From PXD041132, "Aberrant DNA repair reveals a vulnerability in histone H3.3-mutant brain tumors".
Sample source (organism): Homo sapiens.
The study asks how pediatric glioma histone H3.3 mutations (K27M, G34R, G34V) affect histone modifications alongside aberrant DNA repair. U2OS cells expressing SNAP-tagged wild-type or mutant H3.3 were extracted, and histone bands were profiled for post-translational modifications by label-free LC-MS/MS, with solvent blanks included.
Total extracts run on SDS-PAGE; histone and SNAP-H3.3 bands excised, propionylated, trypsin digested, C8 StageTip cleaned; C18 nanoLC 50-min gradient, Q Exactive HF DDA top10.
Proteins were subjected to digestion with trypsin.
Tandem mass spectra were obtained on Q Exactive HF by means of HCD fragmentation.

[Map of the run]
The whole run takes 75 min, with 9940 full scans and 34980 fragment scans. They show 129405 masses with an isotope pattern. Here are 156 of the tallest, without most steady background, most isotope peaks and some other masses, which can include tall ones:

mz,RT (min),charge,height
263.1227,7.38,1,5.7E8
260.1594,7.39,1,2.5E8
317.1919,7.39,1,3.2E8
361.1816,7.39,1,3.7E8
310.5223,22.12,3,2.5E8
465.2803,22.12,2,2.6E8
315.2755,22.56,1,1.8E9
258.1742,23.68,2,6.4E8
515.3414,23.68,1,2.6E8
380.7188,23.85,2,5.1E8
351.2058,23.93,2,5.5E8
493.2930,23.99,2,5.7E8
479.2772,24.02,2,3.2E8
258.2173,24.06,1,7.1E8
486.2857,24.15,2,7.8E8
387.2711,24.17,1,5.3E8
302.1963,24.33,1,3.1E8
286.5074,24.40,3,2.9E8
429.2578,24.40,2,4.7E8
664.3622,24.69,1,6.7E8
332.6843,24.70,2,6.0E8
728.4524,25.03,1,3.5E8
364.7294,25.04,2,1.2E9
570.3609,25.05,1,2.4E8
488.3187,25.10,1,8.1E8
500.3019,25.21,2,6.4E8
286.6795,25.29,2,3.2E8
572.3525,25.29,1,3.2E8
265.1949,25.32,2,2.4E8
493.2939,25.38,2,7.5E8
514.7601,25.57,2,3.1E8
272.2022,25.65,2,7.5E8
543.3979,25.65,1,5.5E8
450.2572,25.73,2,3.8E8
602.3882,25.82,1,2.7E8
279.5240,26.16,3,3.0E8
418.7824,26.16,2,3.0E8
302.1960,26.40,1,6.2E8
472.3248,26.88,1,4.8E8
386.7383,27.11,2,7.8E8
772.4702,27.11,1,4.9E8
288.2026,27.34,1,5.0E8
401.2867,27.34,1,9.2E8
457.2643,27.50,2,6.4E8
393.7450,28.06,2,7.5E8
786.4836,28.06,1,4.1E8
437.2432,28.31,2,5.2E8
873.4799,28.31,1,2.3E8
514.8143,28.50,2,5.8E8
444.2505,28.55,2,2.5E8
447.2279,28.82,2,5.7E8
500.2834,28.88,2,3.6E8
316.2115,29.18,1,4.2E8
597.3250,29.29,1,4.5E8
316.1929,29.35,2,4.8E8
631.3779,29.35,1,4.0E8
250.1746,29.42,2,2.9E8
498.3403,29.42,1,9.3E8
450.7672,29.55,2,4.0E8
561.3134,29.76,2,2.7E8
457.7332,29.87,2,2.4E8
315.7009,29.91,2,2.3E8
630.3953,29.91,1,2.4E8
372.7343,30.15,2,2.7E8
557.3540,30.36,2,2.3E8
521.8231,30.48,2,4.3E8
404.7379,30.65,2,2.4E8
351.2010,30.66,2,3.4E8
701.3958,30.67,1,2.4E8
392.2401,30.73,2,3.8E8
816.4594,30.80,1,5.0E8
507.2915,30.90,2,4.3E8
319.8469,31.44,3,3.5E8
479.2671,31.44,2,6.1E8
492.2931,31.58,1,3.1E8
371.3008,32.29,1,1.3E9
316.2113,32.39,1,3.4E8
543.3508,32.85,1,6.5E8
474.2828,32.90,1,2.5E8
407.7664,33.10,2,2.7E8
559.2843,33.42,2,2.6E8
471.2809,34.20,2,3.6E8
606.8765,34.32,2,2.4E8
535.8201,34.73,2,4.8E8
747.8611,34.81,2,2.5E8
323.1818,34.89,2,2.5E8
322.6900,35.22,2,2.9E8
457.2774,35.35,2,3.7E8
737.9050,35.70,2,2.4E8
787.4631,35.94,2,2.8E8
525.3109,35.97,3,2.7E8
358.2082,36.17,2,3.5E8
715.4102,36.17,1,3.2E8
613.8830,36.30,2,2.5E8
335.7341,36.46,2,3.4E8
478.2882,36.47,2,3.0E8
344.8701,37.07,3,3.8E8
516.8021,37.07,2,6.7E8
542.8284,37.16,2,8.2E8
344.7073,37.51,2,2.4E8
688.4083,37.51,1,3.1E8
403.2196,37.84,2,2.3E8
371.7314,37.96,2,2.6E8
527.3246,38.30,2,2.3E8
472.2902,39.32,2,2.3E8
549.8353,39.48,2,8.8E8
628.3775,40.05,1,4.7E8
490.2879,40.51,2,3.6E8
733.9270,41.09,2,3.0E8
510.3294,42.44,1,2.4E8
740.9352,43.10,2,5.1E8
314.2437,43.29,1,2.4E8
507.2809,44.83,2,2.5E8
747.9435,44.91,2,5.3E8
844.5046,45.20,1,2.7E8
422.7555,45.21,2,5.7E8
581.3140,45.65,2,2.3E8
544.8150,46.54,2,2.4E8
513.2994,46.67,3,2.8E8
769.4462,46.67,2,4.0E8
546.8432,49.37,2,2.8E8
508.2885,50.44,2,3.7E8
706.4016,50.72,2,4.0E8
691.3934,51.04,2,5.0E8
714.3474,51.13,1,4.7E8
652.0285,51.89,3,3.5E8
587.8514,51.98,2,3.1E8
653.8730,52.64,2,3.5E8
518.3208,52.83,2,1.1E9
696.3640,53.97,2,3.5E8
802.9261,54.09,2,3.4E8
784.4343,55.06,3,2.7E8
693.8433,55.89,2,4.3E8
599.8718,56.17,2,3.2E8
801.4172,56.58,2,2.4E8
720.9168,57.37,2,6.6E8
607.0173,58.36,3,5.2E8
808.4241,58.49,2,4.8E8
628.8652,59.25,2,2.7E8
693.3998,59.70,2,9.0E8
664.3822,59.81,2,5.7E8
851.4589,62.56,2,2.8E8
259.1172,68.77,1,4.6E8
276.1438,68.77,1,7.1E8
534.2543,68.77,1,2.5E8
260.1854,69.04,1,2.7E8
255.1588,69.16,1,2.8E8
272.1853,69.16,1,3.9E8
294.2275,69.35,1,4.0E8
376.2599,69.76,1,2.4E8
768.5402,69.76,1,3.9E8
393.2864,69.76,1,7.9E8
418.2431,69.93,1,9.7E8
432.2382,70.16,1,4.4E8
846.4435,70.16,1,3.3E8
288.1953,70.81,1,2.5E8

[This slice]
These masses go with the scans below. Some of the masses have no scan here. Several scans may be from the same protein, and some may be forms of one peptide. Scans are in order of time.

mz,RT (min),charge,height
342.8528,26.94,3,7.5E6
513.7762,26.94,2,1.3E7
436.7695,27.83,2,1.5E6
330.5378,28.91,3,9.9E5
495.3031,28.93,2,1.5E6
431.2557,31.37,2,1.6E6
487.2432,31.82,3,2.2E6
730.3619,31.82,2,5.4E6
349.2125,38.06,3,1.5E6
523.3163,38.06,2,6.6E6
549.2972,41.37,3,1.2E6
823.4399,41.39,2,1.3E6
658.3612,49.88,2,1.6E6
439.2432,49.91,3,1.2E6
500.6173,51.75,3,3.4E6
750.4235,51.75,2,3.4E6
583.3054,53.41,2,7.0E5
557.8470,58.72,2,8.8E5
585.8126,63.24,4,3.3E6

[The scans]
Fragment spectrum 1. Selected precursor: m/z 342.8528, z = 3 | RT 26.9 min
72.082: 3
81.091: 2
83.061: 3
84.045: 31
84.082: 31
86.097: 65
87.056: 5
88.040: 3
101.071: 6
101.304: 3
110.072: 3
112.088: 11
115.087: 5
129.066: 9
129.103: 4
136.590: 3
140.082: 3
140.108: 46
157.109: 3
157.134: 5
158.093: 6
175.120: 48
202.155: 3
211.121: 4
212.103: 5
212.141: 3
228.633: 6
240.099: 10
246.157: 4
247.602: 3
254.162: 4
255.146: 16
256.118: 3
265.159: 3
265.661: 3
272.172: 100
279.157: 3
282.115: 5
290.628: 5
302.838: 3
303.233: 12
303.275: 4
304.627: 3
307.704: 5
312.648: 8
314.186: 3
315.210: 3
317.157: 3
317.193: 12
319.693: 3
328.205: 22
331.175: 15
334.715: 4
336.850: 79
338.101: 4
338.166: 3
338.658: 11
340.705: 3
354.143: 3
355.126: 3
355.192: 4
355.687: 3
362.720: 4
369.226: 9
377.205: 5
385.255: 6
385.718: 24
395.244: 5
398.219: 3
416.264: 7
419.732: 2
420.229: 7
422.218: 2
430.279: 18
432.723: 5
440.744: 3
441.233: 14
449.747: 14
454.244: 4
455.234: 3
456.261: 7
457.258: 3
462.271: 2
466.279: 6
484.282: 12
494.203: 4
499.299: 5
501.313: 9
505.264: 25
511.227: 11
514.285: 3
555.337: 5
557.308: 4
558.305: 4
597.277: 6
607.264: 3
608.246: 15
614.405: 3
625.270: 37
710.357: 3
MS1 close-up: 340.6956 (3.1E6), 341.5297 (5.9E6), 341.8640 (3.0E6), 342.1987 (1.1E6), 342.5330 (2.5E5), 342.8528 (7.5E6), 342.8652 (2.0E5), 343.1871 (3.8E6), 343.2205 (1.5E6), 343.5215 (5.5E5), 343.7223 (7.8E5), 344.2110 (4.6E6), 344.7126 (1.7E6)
Fragment assignments: 175.120: y1; 272.172: y2; 136.590: y2^2+; 385.255: y3; 499.299: y4; 328.205: y5^2+; 385.718: y6^2+; 449.747: y7^2+; 157.109: y1-18; 158.093: y1-17; 254.162: y2-18; 255.146: y2-17; 319.693: y5-17^2+; 377.205: y6-17^2+; 440.744: y7-18^2+; 441.233: y7-17^2+; 240.099: b2-17; 354.143: b3-18; 355.126: b3-17; 511.227: b4-17; 256.118: b4-17^2+; 625.270: b5-17; 312.648: b5-18^2+; 101.071: a1; 336.850: prec-18^3+; 84.045: imm Q-17; 86.097: imm L/I; 87.056: imm N; 88.040: imm D; 112.088: imm R-17
Match: QQDRNIPR
P(correct): 99%
Close rivals: nothing close
Protein: DnaJ homolog subfamily B member 11 (DNAJB11, Q9UBS4)

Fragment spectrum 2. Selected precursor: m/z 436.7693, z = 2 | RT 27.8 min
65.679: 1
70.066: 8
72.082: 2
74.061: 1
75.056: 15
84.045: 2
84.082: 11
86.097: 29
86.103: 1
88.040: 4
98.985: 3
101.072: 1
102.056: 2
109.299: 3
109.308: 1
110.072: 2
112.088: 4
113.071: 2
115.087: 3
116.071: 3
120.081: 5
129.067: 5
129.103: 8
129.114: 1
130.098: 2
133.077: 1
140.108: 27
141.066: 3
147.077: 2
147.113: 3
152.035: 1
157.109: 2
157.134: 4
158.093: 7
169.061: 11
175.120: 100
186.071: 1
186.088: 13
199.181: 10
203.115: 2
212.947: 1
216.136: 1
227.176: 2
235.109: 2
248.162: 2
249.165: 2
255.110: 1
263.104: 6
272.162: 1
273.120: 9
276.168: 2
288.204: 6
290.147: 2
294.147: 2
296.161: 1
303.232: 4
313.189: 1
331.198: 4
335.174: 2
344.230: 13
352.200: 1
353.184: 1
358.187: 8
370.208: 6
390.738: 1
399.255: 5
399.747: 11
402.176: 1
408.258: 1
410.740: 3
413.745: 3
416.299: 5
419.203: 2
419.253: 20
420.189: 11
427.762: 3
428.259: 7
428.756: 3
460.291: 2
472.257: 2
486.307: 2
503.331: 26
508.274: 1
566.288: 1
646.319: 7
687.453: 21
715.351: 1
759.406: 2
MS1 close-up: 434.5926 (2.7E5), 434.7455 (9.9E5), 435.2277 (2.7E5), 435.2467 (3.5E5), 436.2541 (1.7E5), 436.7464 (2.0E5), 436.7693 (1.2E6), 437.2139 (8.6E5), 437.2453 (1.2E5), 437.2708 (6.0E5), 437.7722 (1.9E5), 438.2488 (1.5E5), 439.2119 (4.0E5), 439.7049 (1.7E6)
Fragment assignments: 175.120: y1; 288.204: y2; 416.299: y3; 503.331: y4; 687.453: y5; 344.230: y5^2+; 408.258: y6^2+; 186.088: b2; 370.208: b3; 157.109: y1-18; 486.307: y4-17; 399.255: y6-18^2+; 399.747: y6-17^2+; 169.061: b2-17; 352.200: b3-18; 353.184: b3-17; 158.093: a2; 427.762: prec-18^2+; 428.259: prec-17^2+; 216.136: internal SK; 272.162: internal K[+56.0262]S; 313.189: internal QK[+56.0262]; 84.045: imm Q-17; 84.082: imm K-17; 86.097: imm L/I; 101.072: imm Q; 112.088: imm R-17; 129.114: imm R
Match: GQK[+56.0262]SKLR
P(correct): 90%
Close rivals: nothing close
Protein: Melanoma-associated antigen B2 (MAGEB2, O15479) (or a close relative)

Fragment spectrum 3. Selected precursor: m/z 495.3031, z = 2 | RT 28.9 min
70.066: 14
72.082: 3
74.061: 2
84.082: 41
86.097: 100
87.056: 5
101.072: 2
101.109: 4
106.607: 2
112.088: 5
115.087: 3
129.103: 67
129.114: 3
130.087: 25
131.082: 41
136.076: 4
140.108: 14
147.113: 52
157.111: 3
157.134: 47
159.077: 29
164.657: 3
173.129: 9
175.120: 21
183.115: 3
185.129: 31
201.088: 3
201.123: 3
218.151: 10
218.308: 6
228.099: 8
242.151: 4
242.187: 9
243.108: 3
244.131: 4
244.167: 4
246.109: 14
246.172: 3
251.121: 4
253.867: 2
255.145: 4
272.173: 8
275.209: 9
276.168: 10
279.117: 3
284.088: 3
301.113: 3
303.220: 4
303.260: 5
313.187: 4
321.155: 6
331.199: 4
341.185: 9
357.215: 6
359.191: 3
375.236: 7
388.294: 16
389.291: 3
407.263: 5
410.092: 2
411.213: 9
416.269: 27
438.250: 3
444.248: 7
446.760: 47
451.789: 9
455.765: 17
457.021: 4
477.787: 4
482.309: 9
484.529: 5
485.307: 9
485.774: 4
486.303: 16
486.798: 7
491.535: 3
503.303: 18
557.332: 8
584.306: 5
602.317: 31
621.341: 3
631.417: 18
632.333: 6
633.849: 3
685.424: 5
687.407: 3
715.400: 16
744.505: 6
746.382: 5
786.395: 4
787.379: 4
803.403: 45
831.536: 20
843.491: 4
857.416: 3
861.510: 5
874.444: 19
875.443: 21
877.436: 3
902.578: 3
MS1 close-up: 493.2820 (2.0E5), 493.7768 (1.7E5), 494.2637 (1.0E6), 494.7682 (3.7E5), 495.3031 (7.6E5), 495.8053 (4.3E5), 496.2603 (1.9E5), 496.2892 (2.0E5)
Fragment assignments: 147.113: y1; 275.209: y2; 388.294: y3; 631.417: y5; 744.505: y6; 831.536: y7; 416.269: y7^2+; 902.578: y8; 451.789: y8^2+; 159.077: b2; 246.109: b3; 359.191: b4; 602.317: b6; 715.400: b7; 843.491: b8; 129.103: y1-18; 130.087: y1-17; 485.307: y4-18; 407.263: y7-18^2+; 228.099: b3-18; 341.185: b4-18; 584.306: b6-18; 131.082: a2; 331.199: a4; 687.407: a7; 486.303: prec-18^2+; 173.129: internal SI-28; 183.115: internal SI-18; 201.123: internal SI; 242.187: internal IK; 244.131: internal KD; 357.215: internal IKD; 444.248: internal SIKD; 84.082: imm K-17; 86.097: imm L/I; 101.109: imm K
Match: SASIKDIKK
P(correct): 99%
Close rivals: nothing close
Protein: DnaJ homolog subfamily B member 11 (DNAJB11, Q9UBS4)

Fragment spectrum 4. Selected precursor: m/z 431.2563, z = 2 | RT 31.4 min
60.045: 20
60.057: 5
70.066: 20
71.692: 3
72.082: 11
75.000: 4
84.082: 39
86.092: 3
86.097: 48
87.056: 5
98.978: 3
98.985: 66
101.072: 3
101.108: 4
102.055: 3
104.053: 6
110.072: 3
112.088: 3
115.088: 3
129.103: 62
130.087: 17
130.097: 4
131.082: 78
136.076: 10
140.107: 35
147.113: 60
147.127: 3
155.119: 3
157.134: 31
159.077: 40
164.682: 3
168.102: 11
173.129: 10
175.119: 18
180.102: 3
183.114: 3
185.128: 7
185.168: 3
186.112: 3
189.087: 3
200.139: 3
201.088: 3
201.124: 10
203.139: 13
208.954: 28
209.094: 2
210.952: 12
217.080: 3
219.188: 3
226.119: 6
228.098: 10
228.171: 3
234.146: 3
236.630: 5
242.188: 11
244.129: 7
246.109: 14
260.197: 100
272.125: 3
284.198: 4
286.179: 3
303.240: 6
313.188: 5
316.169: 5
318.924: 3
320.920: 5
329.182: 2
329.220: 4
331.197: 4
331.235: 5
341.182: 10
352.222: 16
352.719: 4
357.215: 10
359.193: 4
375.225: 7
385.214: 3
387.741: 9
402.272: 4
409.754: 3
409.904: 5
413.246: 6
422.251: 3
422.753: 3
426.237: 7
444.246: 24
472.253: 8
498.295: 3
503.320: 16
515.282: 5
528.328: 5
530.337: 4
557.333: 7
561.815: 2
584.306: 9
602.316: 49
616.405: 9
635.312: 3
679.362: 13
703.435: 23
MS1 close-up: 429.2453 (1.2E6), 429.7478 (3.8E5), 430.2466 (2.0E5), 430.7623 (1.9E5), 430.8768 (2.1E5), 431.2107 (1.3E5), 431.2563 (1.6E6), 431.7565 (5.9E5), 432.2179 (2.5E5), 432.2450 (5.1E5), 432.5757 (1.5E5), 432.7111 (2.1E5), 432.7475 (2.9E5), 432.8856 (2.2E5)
Relative to scan 3, the neutral mass is about 128.09 Da lighter. The peaks in common include that scan's b2, b3, b4, b6 and y1. Shifted by that mass, divided by the ion's charge: that scan's y3 to 260.197 (y2 here), y5 to 503.320 (y4 here), y6 to 616.405 (y5 here), y7 to 703.435 (y6 here), y7^2+ to 352.222 (y6^2+ here).
Fragment assignments: 147.113: y1; 260.197: y2; 375.225: y3; 503.320: y4; 616.405: y5; 703.435: y6; 352.222: y6^2+; 387.741: y7^2+; 159.077: b2; 246.109: b3; 359.193: b4; 602.316: b6; 129.103: y1-18; 130.087: y1-17; 242.188: y2-18; 357.215: y3-18; 228.098: b3-18; 341.182: b4-18; 584.306: b6-18; 60.045: a1; 131.082: a2; 331.197: a4; 422.251: prec-18^2+; 173.129: internal SI-28; 183.114: internal SI-18; 201.124: internal SI; 244.129: internal KD; 329.220: internal SIK; 444.246: internal SIKD; 84.082: imm K-17; 86.097: imm L/I; 101.108: imm K; 422.753: prec-18^2+ isotope
Match: SASIKDIK
P(correct): 99%
Close rivals: nothing close
Protein: DnaJ homolog subfamily B member 11 (DNAJB11, Q9UBS4)

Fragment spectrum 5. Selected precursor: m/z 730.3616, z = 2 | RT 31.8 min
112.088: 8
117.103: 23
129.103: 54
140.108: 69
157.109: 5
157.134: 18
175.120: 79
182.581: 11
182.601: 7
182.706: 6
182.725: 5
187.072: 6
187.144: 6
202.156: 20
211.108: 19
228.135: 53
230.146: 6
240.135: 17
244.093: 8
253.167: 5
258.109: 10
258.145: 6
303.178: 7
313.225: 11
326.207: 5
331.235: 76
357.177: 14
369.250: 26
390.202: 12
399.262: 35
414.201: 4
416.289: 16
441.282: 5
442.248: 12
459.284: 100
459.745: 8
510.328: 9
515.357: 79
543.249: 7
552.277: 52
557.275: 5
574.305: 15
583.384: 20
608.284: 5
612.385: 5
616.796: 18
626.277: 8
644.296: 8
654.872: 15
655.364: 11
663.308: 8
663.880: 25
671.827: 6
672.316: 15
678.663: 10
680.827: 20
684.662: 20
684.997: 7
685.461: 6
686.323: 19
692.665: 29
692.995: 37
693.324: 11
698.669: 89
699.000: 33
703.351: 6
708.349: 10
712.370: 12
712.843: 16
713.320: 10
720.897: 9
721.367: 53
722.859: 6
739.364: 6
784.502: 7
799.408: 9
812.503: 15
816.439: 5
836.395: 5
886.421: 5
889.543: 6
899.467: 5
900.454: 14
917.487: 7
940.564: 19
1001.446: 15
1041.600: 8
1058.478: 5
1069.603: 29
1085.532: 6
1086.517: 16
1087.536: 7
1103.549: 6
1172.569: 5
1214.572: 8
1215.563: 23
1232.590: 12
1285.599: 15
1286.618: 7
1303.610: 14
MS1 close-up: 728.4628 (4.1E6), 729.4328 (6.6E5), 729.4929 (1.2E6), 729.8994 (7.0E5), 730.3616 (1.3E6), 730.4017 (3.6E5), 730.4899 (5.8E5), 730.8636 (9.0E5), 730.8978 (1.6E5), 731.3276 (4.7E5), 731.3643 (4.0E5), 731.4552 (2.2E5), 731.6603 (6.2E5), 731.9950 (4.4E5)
Fragment assignments: 175.120: y1; 459.284: y4; 574.305: y5; 703.351: y6; 816.439: y7; 917.487: y8; 1103.549: y10; 552.277: y10^2+; 1232.590: y11; 616.796: y11^2+; 680.827: y12^2+; 228.135: b2; 357.177: b3; 414.201: b4; 543.249: b5; 644.296: b6; 886.421: b8; 1001.446: b9; 1058.478: b10; 1285.599: b12; 157.109: y1-18; 442.248: y4-17; 557.275: y5-17; 686.323: y6-17; 799.408: y7-17; 899.467: y8-18; 900.454: y8-17; 1085.532: y10-18; 1086.517: y10-17; 1214.572: y11-18; 1215.563: y11-17; 608.284: y11-17^2+; 671.827: y12-18^2+; 672.316: y12-17^2+; 211.108: b2-17; 626.277: b6-18; 739.364: b7-18; 721.367: prec-18^2+; 244.093: internal DGA; 112.088: imm R-17
Match: VQEGETIEDGARR
P(correct): 99%
Close rivals: nothing close
Protein: Oxidized purine nucleoside triphosphate hydrolase (NUDT1, P36639)

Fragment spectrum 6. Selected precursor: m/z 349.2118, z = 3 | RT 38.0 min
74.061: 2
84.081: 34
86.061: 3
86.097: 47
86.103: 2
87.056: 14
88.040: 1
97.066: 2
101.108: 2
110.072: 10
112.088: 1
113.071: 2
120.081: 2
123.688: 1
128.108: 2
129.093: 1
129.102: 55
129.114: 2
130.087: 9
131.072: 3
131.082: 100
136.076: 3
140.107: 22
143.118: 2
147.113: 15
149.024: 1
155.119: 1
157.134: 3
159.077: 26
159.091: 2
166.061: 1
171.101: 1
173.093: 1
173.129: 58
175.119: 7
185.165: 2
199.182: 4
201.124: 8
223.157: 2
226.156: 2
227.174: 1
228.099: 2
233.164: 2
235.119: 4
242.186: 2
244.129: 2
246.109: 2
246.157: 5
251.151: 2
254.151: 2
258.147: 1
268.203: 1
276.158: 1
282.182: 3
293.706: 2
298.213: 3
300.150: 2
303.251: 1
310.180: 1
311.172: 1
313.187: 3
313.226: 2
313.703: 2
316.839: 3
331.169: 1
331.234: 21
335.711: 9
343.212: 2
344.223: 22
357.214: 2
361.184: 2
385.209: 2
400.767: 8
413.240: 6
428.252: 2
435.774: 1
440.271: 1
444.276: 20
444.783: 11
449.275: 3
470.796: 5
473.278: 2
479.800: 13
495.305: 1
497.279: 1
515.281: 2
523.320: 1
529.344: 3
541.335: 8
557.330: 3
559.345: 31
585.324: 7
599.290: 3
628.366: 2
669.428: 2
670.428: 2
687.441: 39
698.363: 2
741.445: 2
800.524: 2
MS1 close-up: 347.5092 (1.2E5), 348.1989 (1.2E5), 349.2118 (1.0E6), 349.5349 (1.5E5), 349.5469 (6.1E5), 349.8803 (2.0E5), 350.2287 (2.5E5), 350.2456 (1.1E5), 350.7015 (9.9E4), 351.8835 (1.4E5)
Against scan 3, the neutral mass is about 56.02 Da heavier. Shared peaks include scan 3's b2, b3 and y1. Moved by the same mass, divided by the ion's charge: that scan's y2 to 331.234, y5 to 687.441, y6 to 800.524, y8^2+ to 479.800.
Fragment assignments: 147.113: y1; 74.061: y1^2+; 331.234: y2; 559.345: y4; 687.441: y5; 344.223: y5^2+; 800.524: y6; 400.767: y6^2+; 479.800: y8^2+; 159.077: b2; 246.109: b3; 129.102: y1-18; 130.087: y1-17; 313.226: y2-18; 541.335: y4-18; 669.428: y5-18; 335.711: y5-17^2+; 470.796: y8-18^2+; 228.099: b3-18; 131.082: a2; 343.212: prec-18^3+; 523.320: prec^2+; 173.129: internal SI-28; 201.124: internal SI; 242.186: internal IK; 244.129: internal KD; 298.213: internal IK[+56.0262]; 357.214: internal IKD; 413.240: internal DIK[+56.0262]; 84.081: imm K-17; 86.097: imm L/I; 88.040: imm D; 101.108: imm K
Match: SASIKDIK[+56.0262]K
P(correct): 90%
Close rivals: nothing close
Protein: DnaJ homolog subfamily B member 11 (DNAJB11, Q9UBS4)

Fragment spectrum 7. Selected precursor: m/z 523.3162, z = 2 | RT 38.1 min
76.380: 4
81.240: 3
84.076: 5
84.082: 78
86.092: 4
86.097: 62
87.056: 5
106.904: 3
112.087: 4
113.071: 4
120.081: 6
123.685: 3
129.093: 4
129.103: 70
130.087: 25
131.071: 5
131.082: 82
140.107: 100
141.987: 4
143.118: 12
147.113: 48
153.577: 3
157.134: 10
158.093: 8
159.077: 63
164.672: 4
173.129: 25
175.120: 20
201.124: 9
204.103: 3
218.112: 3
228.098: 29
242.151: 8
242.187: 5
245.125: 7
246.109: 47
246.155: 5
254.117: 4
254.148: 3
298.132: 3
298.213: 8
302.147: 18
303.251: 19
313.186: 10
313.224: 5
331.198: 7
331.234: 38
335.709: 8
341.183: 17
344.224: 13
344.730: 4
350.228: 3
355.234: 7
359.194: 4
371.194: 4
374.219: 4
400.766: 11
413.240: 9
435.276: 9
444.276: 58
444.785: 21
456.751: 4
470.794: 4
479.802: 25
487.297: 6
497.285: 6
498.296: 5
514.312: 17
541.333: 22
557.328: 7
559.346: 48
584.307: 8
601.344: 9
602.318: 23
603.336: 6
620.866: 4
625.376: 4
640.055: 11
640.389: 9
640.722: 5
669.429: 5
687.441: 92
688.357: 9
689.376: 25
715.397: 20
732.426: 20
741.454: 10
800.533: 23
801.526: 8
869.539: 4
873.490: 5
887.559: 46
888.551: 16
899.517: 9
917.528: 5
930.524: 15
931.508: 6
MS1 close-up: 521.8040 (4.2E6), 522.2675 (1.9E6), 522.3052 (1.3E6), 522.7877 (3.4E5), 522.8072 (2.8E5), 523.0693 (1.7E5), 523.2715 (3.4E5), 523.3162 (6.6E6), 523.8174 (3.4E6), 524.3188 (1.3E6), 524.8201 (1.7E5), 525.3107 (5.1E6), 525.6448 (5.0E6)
The same neutral mass as scan 6, at another charge and at about the same time. The peaks in common include that scan's y1, y2, y4, y5, y5^2+, y6, y6^2+ and y8^2+.
Fragment assignments: 147.113: y1; 331.234: y2; 559.346: y4; 687.441: y5; 344.224: y5^2+; 800.533: y6; 400.766: y6^2+; 887.559: y7; 479.802: y8^2+; 159.077: b2; 246.109: b3; 359.194: b4; 602.318: b6; 715.397: b7; 899.517: b8; 129.103: y1-18; 130.087: y1-17; 313.224: y2-18; 541.333: y4-18; 669.429: y5-18; 335.709: y5-17^2+; 869.539: y7-18; 435.276: y7-18^2+; 470.794: y8-18^2+; 228.098: b3-18; 341.183: b4-18; 584.307: b6-18; 131.082: a2; 218.112: a3; 331.198: a4; 514.312: prec-18^2+; 173.129: internal SI-28; 201.124: internal SI; 242.187: internal IK; 298.213: internal IK[+56.0262]; 413.240: internal DIK[+56.0262]; 84.082: imm K-17; 86.097: imm L/I
Match: SASIKDIK[+56.0262]K
P(correct): 90%
Close rivals: nothing close
Protein: DnaJ homolog subfamily B member 11 (DNAJB11, Q9UBS4)

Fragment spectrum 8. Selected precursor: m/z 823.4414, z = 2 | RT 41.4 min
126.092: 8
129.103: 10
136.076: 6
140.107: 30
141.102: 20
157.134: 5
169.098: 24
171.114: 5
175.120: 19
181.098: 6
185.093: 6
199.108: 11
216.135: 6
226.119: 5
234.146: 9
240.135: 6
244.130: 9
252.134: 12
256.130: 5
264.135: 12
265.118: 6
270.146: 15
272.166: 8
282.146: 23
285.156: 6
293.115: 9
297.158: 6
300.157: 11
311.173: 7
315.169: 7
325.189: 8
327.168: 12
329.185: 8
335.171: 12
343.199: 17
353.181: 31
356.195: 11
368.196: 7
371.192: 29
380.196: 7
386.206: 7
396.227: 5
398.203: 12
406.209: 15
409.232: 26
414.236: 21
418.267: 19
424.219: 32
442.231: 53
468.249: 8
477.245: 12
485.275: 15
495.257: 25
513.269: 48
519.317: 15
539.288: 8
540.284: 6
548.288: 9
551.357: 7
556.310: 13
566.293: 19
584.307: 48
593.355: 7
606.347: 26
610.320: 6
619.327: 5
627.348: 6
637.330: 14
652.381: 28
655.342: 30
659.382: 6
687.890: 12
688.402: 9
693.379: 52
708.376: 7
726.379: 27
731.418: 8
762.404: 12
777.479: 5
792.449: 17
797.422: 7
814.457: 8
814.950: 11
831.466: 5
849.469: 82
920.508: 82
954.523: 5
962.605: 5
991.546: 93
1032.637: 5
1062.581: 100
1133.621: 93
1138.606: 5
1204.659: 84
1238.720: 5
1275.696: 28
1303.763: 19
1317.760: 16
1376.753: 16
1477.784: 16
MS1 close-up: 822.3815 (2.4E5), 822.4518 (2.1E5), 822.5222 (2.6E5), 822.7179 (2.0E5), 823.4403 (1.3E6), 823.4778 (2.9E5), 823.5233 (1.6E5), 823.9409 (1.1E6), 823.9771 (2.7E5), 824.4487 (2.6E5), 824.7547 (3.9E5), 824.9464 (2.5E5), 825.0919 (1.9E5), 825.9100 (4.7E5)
Fragment assignments: 234.146: y2; 418.267: y3; 519.317: y4; 606.347: y5; 693.379: y6; 792.449: y7; 849.469: y8; 920.508: y9; 991.546: y10; 1062.581: y11; 1133.621: y12; 1204.659: y13; 1275.696: y14; 1376.753: y15; 1477.784: y16; 169.098: b2; 270.146: b3; 371.192: b4; 442.231: b5; 513.269: b6; 584.307: b7; 655.342: b8; 726.379: b9; 797.422: b10; 129.103: y1-18; 216.135: y2-18; 831.466: y8-18; 252.134: b3-18; 353.181: b4-18; 424.219: b5-18; 495.257: b6-18; 566.293: b7-18; 637.330: b8-18; 708.376: b9-18; 141.102: a2; 343.199: a4; 414.236: a5; 485.275: a6; 556.310: a7; 627.348: a8; 171.114: internal PT-28; 181.098: internal PT-18; 199.108: internal PT; 226.119: internal TAA-18; 244.130: internal TAA; 282.146: internal PTT-18; 285.156: internal AAAA; 300.157: internal PTT; 315.169: internal TAAA
Match: APTTAAAAAAGVSSTK[+56.0262]SK
P(correct): 90%
Close rivals: nothing close
Protein: Melanoma-associated antigen B2 (MAGEB2, O15479)

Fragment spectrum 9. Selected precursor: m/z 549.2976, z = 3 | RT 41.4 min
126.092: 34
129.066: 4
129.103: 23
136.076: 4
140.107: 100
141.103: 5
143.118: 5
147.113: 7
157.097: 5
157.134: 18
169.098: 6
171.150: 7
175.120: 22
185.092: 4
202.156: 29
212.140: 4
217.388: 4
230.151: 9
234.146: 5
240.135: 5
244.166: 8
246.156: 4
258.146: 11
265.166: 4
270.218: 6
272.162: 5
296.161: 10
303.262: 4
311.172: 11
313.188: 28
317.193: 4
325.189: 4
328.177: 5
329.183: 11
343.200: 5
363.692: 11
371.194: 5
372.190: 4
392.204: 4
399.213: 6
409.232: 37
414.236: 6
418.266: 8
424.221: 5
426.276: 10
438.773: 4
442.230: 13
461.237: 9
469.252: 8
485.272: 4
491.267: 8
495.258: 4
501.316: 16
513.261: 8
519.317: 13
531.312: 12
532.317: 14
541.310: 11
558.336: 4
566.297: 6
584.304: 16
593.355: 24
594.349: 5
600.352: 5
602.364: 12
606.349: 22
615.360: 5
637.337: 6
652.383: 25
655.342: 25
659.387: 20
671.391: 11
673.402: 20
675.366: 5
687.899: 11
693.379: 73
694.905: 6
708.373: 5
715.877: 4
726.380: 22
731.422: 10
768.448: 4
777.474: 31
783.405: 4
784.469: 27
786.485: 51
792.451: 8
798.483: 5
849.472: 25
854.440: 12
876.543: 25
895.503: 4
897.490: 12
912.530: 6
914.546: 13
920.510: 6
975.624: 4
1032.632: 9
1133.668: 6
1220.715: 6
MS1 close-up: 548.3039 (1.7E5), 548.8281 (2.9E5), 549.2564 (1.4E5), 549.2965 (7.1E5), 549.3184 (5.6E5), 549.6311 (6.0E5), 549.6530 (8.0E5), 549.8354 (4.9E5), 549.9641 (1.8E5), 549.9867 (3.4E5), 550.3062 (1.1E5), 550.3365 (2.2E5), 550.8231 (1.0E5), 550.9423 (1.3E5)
The same neutral mass as scan 8, in a different charge state and at about the same time. The peaks in common include that scan's y2, y3, y4, y5, y6, y7, y8 and y9.
Fragment assignments: 147.113: y1; 234.146: y2; 418.266: y3; 519.317: y4; 606.349: y5; 693.379: y6; 792.451: y7; 849.472: y8; 920.510: y9; 169.098: b2; 371.194: b4; 442.230: b5; 513.261: b6; 584.304: b7; 655.342: b8; 726.380: b9; 854.440: b11; 129.103: y1-18; 675.366: y6-18; 424.221: b5-18; 495.258: b6-18; 566.297: b7-18; 637.337: b8-18; 708.373: b9-18; 141.103: a2; 343.200: a4; 414.236: a5; 485.272: a6
Match: APTTAAAAAAGVSSTK[+56.0262]SK
P(correct): 90%
Close rivals: nothing close
Protein: Melanoma-associated antigen B2 (MAGEB2, O15479)

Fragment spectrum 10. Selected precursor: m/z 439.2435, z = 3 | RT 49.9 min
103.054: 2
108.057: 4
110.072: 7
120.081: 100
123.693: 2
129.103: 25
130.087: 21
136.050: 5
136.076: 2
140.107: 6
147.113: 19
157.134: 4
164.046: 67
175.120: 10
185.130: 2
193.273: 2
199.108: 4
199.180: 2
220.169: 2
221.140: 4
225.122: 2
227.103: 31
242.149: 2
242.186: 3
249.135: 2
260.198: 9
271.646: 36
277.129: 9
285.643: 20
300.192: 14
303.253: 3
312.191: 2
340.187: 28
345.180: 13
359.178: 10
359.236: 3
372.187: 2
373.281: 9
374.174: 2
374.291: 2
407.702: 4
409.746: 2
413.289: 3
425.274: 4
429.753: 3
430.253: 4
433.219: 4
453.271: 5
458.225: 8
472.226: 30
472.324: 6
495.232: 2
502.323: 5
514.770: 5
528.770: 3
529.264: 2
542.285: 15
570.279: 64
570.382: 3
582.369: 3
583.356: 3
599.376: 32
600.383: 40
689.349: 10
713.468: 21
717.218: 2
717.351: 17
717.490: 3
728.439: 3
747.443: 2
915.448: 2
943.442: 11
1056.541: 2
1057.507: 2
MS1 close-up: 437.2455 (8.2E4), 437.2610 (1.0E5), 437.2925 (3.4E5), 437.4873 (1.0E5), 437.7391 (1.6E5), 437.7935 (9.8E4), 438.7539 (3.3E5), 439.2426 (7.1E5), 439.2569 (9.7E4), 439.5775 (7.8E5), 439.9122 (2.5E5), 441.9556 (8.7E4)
Fragment assignments: 147.113: y1; 260.198: y2; 373.281: y3; 502.323: y4; 599.376: y5; 300.192: y5^2+; 433.219: b3; 570.279: b4; 285.643: b4^2+; 717.351: b5; 359.178: b5^2+; 407.702: b6^2+; 943.442: b7; 472.226: b7^2+; 1056.541: b8; 528.770: b8^2+; 129.103: y1-18; 130.087: y1-17; 242.186: y2-18; 728.439: y6-18; 277.129: b4-17^2+; 542.285: a4; 689.349: a5; 915.448: a7; 199.108: internal PE-28; 227.103: internal PE; 340.187: internal PEI; 374.174: internal FPE; 453.271: internal PEIL; 110.072: imm H; 120.081: imm F
Match: FREHFPEILK
P(correct): 99%
Close rivals: nothing close
Protein: Melanoma-associated antigen B2 (MAGEB2, O15479)

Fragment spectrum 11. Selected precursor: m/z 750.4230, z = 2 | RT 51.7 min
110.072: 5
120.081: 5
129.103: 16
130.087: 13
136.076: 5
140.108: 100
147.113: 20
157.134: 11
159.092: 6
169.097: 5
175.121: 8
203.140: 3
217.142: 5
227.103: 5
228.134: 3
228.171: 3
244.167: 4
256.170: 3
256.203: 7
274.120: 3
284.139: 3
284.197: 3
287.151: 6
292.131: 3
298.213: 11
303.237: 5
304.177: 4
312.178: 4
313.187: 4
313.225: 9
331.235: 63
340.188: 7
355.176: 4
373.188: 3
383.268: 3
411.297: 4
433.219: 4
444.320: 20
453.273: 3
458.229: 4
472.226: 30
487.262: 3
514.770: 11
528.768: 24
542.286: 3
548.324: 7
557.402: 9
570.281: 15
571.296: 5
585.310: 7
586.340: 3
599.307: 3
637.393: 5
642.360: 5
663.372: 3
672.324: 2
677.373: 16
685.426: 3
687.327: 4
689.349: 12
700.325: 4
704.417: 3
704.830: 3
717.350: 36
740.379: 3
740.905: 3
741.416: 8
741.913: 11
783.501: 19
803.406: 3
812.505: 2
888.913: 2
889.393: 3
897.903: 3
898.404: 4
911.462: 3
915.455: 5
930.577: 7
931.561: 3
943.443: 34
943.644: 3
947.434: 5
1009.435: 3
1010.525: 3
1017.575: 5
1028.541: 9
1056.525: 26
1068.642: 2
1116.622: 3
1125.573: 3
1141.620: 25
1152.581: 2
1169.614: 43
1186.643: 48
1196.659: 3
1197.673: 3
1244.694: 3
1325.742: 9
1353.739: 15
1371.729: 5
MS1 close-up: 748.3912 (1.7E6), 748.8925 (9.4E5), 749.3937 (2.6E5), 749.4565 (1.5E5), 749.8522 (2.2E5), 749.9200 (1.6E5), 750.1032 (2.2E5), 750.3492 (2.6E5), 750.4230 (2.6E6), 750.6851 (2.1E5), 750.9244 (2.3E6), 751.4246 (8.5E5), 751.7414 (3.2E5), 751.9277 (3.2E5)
Compared with scan 10, this peptide measures about 184.12 Da heavier. Recurring here: that scan's b3, b4, b5, b7, b7^2+, b8, b8^2+ and y1. Shifted by that mass: that scan's y2 to 444.320 (y3 here), y3 to 557.402 (y4 here), y5 to 783.501 (y6 here).
Fragment assignments: 147.113: y1; 331.235: y2; 444.320: y3; 557.402: y4; 783.501: y6; 930.577: y7; 1196.659: y9; 304.177: b2; 433.219: b3; 570.281: b4; 717.350: b5; 943.443: b7; 472.226: b7^2+; 1056.525: b8; 528.768: b8^2+; 1169.614: b9; 585.310: b9^2+; 1353.739: b10; 677.373: b10^2+; 129.103: y1-18; 130.087: y1-17; 313.225: y2-18; 287.151: b2-17; 700.325: b5-17; 1152.581: b9-17; 542.286: a4; 689.349: a5; 915.455: a7; 1028.541: a8; 1141.620: a9; 1325.742: a10; 741.416: prec-18^2+; 741.913: prec-17^2+; 227.103: internal PE; 298.213: internal LK[+56.0262]; 340.188: internal PEI; 411.297: internal ILK[+56.0262]; 453.273: internal PEIL; 637.393: internal PEILK[+56.0262]; 110.072: imm H; 120.081: imm F; 1197.673: y9 isotope
Match: FREHFPEILK[+56.0262]K
P(correct): 90%
Close rivals: nothing close
Protein: Melanoma-associated antigen B2 (MAGEB2, O15479)

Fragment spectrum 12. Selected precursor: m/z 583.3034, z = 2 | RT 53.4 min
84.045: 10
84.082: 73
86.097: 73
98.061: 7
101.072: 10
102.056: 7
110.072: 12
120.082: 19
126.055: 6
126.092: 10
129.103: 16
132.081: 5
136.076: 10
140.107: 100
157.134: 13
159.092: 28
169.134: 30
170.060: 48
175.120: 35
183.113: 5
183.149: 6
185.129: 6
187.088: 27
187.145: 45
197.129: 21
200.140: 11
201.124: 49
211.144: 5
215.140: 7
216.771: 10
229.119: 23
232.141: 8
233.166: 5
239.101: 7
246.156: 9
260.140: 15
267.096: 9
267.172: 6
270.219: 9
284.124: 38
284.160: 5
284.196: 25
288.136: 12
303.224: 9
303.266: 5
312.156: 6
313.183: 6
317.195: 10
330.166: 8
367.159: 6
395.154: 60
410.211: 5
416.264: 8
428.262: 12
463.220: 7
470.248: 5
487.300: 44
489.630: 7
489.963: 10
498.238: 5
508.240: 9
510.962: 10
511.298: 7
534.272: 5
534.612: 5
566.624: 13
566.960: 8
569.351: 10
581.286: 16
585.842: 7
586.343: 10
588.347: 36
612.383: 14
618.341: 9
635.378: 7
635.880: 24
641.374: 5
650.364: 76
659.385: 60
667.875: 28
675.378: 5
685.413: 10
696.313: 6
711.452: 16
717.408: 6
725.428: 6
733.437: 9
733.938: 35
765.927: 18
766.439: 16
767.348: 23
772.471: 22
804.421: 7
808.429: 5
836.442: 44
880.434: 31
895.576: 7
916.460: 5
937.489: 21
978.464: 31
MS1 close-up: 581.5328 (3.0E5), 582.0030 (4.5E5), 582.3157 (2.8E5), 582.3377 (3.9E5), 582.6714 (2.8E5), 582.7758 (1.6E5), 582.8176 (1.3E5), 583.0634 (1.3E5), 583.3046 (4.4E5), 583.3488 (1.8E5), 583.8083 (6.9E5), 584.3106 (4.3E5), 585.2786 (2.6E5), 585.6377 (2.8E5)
Fragment assignments: 175.120: y1; 232.141: y2; 416.264: y3; 487.300: y4; 650.364: y5; 836.442: y6; 937.489: y7; 229.119: b2; 330.166: b3; 410.211: y6-17^2+; 312.156: b3-18; 498.238: b4-18; 916.460: b7-18; 201.124: a2; 86.097: imm L/I; 136.076: imm Y; 159.092: imm W
Match: DLTWYAK[+56.0262]GR
P(correct): 90%
Close rivals: nothing close
Protein: Multiple myeloma tumor-associated protein 2 (MMTAG2, Q9BU76)

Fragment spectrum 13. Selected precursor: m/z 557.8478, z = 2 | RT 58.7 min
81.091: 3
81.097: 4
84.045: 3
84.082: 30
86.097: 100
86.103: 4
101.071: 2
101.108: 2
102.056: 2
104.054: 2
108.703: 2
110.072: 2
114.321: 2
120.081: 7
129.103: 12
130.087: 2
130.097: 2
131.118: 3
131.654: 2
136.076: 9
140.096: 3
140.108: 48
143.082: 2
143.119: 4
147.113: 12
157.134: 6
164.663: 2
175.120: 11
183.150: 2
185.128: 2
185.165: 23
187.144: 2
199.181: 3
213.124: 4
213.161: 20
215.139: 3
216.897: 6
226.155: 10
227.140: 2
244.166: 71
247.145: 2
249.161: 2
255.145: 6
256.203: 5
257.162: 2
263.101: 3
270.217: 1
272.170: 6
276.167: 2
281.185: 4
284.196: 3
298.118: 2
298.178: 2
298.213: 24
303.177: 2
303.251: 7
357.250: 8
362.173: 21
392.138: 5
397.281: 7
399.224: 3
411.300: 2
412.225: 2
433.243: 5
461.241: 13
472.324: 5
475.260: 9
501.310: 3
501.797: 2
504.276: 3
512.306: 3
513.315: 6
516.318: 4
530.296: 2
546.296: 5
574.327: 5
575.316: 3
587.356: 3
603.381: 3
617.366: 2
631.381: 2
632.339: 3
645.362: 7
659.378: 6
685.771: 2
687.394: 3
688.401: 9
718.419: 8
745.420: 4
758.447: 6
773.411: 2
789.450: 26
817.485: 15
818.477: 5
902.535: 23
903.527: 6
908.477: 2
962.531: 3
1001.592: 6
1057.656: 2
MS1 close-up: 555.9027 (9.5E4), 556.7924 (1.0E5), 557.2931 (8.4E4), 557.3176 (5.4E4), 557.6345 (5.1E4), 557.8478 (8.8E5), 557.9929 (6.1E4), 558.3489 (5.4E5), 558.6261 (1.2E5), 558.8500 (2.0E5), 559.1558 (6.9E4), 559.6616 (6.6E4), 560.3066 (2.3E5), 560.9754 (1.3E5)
Fragment assignments: 147.113: y1; 244.166: y2; 357.250: y3; 718.419: y6; 817.485: y7; 501.310: y8^2+; 298.213: b2; 397.281: b3; 512.306: b4; 659.378: b5; 758.447: b6; 129.103: y1-18; 130.087: y1-17; 226.155: y2-18; 227.140: y2-17; 281.185: b2-17; 270.217: a2; 631.381: a5; 362.173: internal VDF; 399.224: internal K[+56.0262]VD; 461.241: internal VDFV; 475.260: internal DFVI; 546.296: internal K[+56.0262]VDF; 84.082: imm K-17; 86.097: imm L/I; 101.108: imm K; 120.081: imm F
Match: IK[+56.0262]VDFVIPK
P(correct): 90%
Close rivals: nothing close
Protein: Cold shock domain-containing protein E1 (CSDE1, O75534)

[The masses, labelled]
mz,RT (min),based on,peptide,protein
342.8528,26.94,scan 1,QQDRNIPR,DNAJB11
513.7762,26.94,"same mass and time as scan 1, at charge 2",QQDRNIPR,DNAJB11
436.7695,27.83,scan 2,GQK[+56.0262]SKLR,MAGEB2 (or a close relative)
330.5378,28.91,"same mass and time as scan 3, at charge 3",SASIKDIKK,DNAJB11
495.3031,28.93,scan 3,SASIKDIKK,DNAJB11
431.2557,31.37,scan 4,SASIKDIK,DNAJB11
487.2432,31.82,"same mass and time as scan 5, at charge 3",VQEGETIEDGARR,NUDT1
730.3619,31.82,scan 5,VQEGETIEDGARR,NUDT1
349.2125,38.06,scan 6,SASIKDIK[+56.0262]K,DNAJB11
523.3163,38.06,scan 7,SASIKDIK[+56.0262]K,DNAJB11
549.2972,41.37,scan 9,APTTAAAAAAGVSSTK[+56.0262]SK,MAGEB2
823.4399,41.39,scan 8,APTTAAAAAAGVSSTK[+56.0262]SK,MAGEB2
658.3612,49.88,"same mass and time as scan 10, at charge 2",FREHFPEILK,MAGEB2
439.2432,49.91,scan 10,FREHFPEILK,MAGEB2
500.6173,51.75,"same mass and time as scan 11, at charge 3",FREHFPEILK[+56.0262]K,MAGEB2
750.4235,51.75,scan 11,FREHFPEILK[+56.0262]K,MAGEB2
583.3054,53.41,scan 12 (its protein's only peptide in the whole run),DLTWYAK[+56.0262]GR,MMTAG2 (rests on one peptide)
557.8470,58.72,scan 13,IK[+56.0262]VDFVIPK,CSDE1
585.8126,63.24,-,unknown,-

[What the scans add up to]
- Scans 1, 3, 4, 6 and 7: 3 peptides of DnaJ homolog subfamily B member 11 (DNAJB11, Q9UBS4). These scans cover residues 35-43 and 123-130 of its 358 residues.
- Scans 2, 8, 9, 10 and 11: 4 peptides of Melanoma-associated antigen B2 (MAGEB2, O15479). These scans cover residues 4-10, 65-82 and 145-155 of its 319 residues. 1 of the peptides could also come from a close relative.